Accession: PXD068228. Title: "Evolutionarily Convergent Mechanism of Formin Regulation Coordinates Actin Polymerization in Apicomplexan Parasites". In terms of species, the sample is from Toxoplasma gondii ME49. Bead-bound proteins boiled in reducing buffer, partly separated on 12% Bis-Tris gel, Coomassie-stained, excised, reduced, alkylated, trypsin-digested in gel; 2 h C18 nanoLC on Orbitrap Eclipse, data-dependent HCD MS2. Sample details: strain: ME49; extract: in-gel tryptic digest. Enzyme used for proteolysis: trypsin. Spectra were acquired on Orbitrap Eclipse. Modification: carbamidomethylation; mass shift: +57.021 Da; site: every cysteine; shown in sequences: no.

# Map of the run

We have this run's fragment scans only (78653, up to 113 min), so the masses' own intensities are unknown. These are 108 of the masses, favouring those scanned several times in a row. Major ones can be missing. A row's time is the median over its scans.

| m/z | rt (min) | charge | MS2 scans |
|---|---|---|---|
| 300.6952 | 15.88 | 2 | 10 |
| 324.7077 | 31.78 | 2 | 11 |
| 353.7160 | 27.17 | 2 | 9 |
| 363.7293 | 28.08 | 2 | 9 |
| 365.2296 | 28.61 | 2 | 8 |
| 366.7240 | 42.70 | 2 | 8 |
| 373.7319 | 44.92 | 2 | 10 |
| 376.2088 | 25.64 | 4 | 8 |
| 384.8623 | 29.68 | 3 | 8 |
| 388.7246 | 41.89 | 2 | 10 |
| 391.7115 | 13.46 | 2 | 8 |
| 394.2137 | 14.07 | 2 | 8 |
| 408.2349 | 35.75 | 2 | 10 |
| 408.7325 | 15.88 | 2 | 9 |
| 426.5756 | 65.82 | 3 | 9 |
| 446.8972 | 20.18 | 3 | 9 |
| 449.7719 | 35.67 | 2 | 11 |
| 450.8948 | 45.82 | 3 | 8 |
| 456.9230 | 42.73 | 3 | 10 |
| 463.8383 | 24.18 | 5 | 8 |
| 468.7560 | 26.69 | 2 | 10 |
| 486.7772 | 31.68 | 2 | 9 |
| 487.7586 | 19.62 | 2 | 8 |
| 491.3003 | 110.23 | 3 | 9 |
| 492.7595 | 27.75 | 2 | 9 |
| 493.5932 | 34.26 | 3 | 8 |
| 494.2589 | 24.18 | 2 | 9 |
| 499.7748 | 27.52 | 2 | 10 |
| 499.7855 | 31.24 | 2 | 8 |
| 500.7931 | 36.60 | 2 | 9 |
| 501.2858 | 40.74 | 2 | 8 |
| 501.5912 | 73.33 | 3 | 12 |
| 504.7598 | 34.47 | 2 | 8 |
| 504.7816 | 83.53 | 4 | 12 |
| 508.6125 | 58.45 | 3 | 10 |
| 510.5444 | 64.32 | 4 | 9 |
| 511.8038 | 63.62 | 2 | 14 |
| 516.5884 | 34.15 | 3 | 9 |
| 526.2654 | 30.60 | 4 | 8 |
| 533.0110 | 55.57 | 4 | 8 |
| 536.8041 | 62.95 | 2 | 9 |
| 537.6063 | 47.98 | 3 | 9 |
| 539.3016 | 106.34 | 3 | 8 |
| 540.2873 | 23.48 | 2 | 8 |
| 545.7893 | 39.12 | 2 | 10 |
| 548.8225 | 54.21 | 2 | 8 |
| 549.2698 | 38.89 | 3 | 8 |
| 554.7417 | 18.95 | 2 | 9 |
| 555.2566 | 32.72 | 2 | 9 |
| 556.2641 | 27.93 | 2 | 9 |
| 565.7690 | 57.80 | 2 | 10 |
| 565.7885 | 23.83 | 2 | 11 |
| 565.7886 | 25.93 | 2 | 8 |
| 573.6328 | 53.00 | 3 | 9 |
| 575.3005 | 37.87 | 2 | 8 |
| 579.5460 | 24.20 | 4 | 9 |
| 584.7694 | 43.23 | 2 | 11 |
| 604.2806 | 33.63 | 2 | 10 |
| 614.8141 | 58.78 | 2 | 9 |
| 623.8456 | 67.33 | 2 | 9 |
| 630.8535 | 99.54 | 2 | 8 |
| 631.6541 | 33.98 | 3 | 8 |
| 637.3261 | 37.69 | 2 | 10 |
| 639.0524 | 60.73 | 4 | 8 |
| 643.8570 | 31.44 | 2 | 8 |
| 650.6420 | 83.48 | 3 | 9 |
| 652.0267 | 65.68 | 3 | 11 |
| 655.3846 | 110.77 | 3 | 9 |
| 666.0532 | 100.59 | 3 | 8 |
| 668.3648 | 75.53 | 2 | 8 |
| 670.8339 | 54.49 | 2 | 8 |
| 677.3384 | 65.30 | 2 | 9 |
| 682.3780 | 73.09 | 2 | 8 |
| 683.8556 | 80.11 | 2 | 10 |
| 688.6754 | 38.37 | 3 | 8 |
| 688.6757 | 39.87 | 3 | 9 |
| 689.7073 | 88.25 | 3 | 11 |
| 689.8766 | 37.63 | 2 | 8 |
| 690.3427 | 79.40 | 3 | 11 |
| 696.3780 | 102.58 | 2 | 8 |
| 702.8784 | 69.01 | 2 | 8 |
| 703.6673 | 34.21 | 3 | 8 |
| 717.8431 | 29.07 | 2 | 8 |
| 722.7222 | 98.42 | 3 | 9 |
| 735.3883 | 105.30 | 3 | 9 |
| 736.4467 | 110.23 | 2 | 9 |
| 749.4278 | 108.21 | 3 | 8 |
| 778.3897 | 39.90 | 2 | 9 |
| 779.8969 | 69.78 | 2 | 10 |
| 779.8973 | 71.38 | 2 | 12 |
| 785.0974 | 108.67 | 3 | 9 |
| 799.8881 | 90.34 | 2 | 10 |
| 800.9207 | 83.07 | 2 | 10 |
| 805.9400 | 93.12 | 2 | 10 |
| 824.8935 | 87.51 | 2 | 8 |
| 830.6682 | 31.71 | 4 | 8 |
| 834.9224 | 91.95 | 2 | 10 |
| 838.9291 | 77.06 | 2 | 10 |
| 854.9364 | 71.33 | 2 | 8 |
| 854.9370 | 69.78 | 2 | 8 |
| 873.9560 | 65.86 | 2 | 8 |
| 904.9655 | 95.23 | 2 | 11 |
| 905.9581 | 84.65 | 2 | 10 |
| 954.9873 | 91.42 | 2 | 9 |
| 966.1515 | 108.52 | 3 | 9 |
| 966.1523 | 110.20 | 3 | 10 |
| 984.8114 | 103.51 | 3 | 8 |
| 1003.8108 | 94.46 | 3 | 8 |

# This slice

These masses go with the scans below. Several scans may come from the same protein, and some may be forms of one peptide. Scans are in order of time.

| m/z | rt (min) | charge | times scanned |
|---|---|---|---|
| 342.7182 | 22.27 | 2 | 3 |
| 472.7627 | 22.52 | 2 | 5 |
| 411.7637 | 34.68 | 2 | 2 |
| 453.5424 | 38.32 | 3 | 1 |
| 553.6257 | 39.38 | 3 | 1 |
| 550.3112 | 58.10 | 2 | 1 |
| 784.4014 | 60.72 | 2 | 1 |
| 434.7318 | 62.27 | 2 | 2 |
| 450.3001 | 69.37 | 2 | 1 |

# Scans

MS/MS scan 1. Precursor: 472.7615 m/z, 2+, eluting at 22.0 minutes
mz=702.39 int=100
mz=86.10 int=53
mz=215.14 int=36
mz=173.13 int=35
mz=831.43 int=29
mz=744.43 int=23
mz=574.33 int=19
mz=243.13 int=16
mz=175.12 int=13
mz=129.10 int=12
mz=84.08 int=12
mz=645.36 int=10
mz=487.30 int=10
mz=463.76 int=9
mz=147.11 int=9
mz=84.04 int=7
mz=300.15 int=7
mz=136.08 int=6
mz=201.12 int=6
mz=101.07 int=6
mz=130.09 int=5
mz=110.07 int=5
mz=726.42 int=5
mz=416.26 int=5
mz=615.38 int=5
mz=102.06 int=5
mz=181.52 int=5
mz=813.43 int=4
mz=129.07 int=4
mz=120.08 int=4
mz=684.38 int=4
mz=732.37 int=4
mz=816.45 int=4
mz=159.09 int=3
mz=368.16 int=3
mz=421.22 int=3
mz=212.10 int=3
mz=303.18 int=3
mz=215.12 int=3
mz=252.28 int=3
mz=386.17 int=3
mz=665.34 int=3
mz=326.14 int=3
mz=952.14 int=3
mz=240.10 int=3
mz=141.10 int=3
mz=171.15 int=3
Sequences that fit: {"LEGASALQR": "99%"}
Protein: Transmembrane protein (TGME49_265470, S8G7J3)
Assigned peaks: 175.12 y1 +R, 303.18 y2 +Q, 416.26 y3 +L, 487.30 y4 +A, 574.33 y5 +S, 645.36 y6 +A, 702.39 y7 +G, 831.43 y8 +E, 243.13 b2 +LE, 300.15 b3 +G, 684.38 y7-18, 813.43 y8-18, 215.14 a2, 463.76 p-18(2+), 129.07 int GA, 84.04 imm E-18, 86.10 imm L/I, 101.07 imm Q, 102.06 imm E

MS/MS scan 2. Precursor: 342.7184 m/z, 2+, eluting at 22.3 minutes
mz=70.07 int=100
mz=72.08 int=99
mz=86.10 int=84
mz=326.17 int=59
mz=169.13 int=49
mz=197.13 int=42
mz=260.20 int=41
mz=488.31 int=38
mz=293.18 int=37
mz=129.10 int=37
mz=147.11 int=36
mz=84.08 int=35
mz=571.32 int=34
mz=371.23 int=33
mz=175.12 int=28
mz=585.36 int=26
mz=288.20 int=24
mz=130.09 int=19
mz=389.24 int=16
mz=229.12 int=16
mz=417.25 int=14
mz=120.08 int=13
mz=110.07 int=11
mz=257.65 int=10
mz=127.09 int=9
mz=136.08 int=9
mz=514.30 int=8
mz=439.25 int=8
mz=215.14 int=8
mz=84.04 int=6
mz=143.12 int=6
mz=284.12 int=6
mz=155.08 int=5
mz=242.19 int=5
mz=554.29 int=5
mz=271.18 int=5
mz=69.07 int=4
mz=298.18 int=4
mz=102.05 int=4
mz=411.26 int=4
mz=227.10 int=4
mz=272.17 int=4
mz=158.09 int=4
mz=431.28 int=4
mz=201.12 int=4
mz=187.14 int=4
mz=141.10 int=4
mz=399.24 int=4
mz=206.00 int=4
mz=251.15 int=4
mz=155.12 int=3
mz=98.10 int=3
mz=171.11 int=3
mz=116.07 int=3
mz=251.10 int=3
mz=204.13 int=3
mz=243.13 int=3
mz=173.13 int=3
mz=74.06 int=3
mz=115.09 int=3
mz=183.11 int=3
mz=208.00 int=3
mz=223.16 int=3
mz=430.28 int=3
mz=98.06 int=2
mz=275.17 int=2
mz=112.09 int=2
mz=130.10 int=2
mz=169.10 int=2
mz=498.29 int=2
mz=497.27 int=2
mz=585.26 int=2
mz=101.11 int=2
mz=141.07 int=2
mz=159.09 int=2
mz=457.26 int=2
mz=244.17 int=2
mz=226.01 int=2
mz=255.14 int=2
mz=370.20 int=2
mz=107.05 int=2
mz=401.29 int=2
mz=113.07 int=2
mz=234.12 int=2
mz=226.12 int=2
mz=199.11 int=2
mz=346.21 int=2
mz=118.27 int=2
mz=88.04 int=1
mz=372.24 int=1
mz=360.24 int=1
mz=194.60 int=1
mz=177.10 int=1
Sequences that fit: no peptide assigned

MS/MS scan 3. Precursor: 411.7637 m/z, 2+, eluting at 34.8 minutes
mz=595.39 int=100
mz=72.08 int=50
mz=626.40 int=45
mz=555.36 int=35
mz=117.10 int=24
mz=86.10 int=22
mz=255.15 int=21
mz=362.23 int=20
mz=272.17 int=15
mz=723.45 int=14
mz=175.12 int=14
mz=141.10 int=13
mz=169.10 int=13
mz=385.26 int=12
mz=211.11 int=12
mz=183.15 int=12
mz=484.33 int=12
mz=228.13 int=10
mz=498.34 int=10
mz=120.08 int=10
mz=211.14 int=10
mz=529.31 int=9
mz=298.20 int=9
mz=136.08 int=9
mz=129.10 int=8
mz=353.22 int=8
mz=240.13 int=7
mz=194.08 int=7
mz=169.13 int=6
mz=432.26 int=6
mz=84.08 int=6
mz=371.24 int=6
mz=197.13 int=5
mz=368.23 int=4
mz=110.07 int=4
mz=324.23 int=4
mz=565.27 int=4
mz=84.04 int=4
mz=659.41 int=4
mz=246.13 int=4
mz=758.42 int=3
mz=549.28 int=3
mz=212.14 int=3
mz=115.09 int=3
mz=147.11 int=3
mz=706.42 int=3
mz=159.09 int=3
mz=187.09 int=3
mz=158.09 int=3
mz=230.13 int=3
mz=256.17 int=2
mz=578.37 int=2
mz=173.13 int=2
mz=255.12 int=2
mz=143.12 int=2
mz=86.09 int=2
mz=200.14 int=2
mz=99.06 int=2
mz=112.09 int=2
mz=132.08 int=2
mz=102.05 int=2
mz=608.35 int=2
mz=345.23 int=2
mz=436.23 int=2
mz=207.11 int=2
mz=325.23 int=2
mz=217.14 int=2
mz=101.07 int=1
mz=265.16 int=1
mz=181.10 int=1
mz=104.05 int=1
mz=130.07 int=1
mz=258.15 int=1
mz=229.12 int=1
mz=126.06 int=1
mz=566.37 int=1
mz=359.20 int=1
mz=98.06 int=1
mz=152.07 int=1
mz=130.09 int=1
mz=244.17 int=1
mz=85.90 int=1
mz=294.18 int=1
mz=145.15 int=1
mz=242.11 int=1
Sequences that fit: {"VQPILPR": "80%", "VPAALVPR": "10%"}
The fragments do not clearly separate these candidates.
Assigned peaks (first sequence): 175.12 y1 +R, 272.17 y2 +P, 385.26 y3 +L, 498.34 y4 +I, 595.39 y5 +P, 298.20 y5(2+), 723.45 y6 +Q, 362.23 y6(2+), 228.13 b2 +VQ, 158.09 y1-17, 255.15 y2-17, 368.23 y3-17, 578.37 y5-17, 211.11 b2-17, 200.14 a2, 183.15 int PI-28, 211.14 int PI, 324.23 int PIL, 72.08 imm V, 84.04 imm Q-17, 86.10 imm L/I, 101.07 imm Q, 112.09 imm R-17

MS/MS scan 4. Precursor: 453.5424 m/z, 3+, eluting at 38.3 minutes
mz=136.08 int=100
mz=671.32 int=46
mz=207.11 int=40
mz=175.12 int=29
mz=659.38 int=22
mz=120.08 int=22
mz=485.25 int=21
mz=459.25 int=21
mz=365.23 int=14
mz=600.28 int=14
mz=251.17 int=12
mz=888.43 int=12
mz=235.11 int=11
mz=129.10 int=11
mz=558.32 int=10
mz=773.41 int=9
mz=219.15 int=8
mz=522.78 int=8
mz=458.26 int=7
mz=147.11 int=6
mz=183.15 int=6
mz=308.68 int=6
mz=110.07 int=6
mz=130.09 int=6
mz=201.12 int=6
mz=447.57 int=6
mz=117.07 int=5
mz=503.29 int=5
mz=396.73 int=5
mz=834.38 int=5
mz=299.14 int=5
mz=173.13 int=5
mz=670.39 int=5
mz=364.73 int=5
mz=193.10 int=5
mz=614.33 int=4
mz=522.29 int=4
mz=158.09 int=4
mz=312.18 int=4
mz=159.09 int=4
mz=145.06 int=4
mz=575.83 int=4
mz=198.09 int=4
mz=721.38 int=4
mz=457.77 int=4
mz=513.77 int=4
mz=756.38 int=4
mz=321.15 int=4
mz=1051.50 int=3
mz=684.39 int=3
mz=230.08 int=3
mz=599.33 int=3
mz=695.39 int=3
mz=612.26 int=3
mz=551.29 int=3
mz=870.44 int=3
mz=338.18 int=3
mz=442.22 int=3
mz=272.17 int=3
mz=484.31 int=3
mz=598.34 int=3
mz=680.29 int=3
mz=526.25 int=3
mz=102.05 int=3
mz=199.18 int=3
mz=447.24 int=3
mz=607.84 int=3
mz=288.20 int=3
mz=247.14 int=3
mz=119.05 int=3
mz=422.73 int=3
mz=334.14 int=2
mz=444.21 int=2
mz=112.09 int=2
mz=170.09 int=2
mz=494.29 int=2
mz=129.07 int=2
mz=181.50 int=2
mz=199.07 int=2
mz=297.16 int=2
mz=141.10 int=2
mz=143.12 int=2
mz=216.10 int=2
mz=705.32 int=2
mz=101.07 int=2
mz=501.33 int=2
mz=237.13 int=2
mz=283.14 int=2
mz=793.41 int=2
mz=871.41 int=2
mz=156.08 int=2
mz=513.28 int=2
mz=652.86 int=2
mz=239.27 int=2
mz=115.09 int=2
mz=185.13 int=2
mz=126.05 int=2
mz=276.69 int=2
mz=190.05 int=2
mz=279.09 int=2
Sequences that fit: {"SGYYDNTVFHR": "99%"}
Protein: Peptidyl-prolyl cis-trans isomerase (TGME49_270560, A0A125YV51)
Assigned peaks: 175.12 y1 +R, 312.18 y2 +H, 459.25 y3 +F, 558.32 y4 +V, 773.41 y6 +NT, 888.43 y7 +D, 1051.50 y8 +Y, 526.25 y8(2+), 145.06 b2 +SG, 158.09 y1-17, 442.22 y3-17, 756.38 y6-17, 871.41 y7-17, 117.07 a2, 485.25 int TVFH, 110.07 imm H, 112.09 imm R-17, 120.08 imm F, 136.08 imm Y

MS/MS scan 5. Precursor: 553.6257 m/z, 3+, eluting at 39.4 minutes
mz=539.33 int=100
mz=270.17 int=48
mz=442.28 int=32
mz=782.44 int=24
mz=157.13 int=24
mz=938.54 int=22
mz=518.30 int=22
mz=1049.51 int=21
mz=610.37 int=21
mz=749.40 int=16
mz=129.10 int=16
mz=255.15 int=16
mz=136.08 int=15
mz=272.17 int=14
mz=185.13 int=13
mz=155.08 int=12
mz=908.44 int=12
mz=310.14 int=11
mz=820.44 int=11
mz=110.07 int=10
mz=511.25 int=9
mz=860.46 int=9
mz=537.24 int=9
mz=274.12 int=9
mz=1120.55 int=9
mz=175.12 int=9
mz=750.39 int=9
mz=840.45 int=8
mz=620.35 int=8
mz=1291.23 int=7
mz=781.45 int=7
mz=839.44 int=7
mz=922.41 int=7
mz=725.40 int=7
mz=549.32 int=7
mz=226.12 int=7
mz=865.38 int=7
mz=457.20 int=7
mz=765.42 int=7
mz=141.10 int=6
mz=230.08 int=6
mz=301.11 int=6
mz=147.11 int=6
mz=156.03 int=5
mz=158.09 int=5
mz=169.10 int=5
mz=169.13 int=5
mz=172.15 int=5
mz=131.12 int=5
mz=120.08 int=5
Sequences that fit: {"ALVAHGAEAGGDAPGLPR": "99%"}
Protein: Glycosyl hydrolases family 35 protein (TGME49_320588, S8F9X9)
Assigned peaks: 175.12 y1 +R, 272.17 y2 +P, 442.28 y4 +GL, 539.33 y5 +P, 270.17 y5(2+), 610.37 y6 +A, 725.40 y7 +D, 839.44 y9 +GG, 185.13 b2 +AL, 549.32 b6, 620.35 b7 +A, 749.40 b8 +E, 820.44 b9 +A, 1049.51 b12 +GGD, 1120.55 b13 +A, 158.09 y1-17, 255.15 y2-17, 511.25 y11-18(2+), 157.13 a2, 141.10 int AP-28, 155.08 int PG, 169.10 int AP, 226.12 int APG, 230.08 int GGD, 301.11 int AGGD, 110.07 imm H

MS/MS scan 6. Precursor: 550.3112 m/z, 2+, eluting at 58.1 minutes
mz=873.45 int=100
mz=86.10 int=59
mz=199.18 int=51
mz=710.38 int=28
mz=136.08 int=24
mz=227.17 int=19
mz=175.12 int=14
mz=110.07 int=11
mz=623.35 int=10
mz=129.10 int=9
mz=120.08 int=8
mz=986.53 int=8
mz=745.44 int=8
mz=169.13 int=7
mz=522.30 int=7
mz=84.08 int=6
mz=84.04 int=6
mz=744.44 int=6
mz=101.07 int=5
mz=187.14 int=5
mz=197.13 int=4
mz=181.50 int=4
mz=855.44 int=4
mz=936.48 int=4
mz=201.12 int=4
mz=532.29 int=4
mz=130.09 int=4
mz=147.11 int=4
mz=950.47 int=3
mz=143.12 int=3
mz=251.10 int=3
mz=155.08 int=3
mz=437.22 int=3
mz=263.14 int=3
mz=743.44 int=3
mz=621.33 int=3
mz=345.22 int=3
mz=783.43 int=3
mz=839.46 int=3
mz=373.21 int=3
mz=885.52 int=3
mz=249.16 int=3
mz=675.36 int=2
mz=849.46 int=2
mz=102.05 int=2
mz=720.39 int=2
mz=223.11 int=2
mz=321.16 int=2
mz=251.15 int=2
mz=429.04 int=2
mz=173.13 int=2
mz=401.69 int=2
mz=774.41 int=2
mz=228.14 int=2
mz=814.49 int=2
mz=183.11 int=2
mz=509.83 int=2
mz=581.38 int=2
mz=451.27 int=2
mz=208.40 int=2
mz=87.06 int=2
Sequences that fit: {"LIYSTALYR": "99%"}
Protein: Glycosyl hydrolases family 35 protein (TGME49_320588, S8F9X9)
Assigned peaks: 175.12 y1 +R, 451.27 y3 +LY, 522.30 y4 +A, 623.35 y5 +T, 710.38 y6 +S, 873.45 y7 +Y, 986.53 y8 +I, 227.17 b2 +LI, 321.16 y2-17, 855.44 y7-18, 744.44 b7-18, 199.18 a2, 223.11 int YS-28, 251.10 int YS, 373.21 int STAL, 86.10 imm L/I, 136.08 imm Y

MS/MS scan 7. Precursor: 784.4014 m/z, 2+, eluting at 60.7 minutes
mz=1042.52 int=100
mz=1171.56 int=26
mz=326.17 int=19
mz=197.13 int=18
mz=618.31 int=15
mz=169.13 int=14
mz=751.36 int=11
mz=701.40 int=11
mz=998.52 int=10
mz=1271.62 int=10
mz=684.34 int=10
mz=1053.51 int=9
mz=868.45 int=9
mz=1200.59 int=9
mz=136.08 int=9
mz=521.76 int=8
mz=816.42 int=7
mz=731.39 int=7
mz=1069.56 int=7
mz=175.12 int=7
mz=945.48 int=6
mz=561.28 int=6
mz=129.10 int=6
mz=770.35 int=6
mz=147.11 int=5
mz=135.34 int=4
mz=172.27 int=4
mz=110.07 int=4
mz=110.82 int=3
Sequences that fit: {"LSPVEPEDAEGGLVR": "99%"}
Protein: Glycosyl hydrolases family 35 protein (TGME49_320588, S8F9X9)
Assigned peaks: 175.12 y1 +R, 701.40 y7, 816.42 y8 +D, 945.48 y9 +E, 1042.52 y10 +P, 521.76 y10(2+), 1171.56 y11 +E, 684.34 y13(2+) +PV, 169.13 int PV-28, 197.13 int PV, 326.17 int PVE

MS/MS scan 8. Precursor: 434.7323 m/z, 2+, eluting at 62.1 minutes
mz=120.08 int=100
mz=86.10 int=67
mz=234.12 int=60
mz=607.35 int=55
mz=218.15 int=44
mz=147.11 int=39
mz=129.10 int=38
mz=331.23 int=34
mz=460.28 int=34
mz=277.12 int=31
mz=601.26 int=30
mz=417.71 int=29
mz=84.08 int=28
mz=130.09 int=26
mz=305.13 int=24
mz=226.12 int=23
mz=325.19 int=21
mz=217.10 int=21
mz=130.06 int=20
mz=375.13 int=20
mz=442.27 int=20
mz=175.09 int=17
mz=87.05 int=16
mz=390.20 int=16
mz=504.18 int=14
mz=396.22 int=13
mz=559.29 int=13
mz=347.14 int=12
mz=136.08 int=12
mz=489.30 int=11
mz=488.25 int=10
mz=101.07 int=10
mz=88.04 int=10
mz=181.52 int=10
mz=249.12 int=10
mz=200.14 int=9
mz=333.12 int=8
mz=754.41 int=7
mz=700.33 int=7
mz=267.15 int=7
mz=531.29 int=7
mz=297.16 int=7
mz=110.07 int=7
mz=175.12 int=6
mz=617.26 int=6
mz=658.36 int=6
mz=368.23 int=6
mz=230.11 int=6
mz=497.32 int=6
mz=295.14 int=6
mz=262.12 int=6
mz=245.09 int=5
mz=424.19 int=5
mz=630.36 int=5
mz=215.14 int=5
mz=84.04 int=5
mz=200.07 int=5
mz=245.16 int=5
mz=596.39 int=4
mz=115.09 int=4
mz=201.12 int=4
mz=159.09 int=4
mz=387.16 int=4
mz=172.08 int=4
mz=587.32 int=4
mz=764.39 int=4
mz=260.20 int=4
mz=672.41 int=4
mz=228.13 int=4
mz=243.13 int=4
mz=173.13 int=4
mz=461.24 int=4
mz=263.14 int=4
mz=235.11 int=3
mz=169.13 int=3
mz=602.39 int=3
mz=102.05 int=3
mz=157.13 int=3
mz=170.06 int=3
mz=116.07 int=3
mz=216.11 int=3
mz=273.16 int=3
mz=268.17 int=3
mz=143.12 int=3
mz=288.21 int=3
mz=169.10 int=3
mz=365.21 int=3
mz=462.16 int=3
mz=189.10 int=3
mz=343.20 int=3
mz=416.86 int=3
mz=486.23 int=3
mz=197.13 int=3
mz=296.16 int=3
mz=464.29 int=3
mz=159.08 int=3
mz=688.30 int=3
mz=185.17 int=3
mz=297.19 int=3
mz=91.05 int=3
Sequences that fit: {"NFFELAK": "99%"}
Protein: Peptidyl-prolyl cis-trans isomerase (TGME49_270560, A0A125YV51)
Assigned peaks: 147.11 y1 +K, 218.15 y2 +A, 331.23 y3 +L, 460.28 y4 +E, 607.35 y5 +F, 754.41 y6 +F, 262.12 b2 +NF, 129.10 y1-18, 130.09 y1-17, 200.14 y2-18, 201.12 y2-17, 442.27 y4-18, 245.09 b2-17, 87.05 a1, 234.12 a2, 215.14 int EL-28, 243.13 int EL, 249.12 int FE-28, 267.15 int FF-28, 277.12 int FE, 295.14 int FF, 390.20 int FEL, 424.19 int FFE, 461.24 int FELA, 84.04 imm E-18, 84.08 imm K-17, 86.10 imm L/I, 102.05 imm E, 120.08 imm F

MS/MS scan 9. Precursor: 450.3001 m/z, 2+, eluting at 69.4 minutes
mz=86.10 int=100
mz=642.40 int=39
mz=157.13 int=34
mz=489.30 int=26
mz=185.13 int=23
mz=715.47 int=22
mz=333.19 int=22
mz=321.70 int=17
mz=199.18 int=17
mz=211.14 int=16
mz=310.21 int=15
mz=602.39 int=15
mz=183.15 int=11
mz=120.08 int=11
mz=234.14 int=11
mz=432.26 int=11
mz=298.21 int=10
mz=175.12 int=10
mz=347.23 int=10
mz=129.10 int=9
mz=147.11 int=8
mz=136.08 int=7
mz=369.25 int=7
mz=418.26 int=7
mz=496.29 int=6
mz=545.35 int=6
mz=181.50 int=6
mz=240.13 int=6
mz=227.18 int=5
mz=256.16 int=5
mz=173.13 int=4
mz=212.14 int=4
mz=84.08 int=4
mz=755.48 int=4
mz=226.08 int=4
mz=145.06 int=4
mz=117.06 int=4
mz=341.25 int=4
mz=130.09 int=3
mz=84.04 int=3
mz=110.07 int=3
Sequences that fit: {"ALLIAALSK": "99%"}
Protein: Transmembrane protein (TGME49_265470, S8G7J3)
Assigned peaks: 147.11 y1 +K, 234.14 y2 +S, 347.23 y3 +L, 418.26 y4 +A, 489.30 y5 +A, 602.39 y6 +I, 715.47 y7 +L, 185.13 b2 +AL, 298.21 b3 +L, 129.10 y1-18, 130.09 y1-17, 157.13 a2, 199.18 int LL-28, 227.18 int LL, 256.16 int IAA, 369.25 int LIAA, 84.08 imm K-17, 86.10 imm L/I

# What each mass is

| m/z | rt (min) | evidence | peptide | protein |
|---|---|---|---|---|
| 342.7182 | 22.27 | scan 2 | unknown | - |
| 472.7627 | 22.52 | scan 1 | LEGASALQR | Transmembrane protein (S8G7J3) |
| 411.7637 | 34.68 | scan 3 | VQPILPR (uncertain) | - |
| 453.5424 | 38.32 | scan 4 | SGYYDNTVFHR | Peptidyl-prolyl cis-trans isomerase (A0A125YV51) |
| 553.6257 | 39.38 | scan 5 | ALVAHGAEAGGDAPGLPR | Glycosyl hydrolases family 35 protein (S8F9X9) |
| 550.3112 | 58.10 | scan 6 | LIYSTALYR | Glycosyl hydrolases family 35 protein (S8F9X9) |
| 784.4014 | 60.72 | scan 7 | LSPVEPEDAEGGLVR | Glycosyl hydrolases family 35 protein (S8F9X9) |
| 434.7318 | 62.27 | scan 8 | NFFELAK | Peptidyl-prolyl cis-trans isomerase (A0A125YV51) |
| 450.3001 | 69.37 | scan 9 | ALLIAALSK | Transmembrane protein (S8G7J3) |

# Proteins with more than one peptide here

- Scans 1 and 9: 2 peptides of Transmembrane protein (TGME49_265470, S8G7J3). These scans cover residues 125-142 of its 390 residues.
- Scans 4 and 8: 2 peptides of Peptidyl-prolyl cis-trans isomerase (TGME49_270560, A0A125YV51). These scans cover residues 64-81 of its 195 residues.
- Scans 5, 6 and 7: 3 peptides of Glycosyl hydrolases family 35 protein (TGME49_320588, S8F9X9). These scans cover residues 181-195, 820-837 and 1358-1366 of its 1876 residues.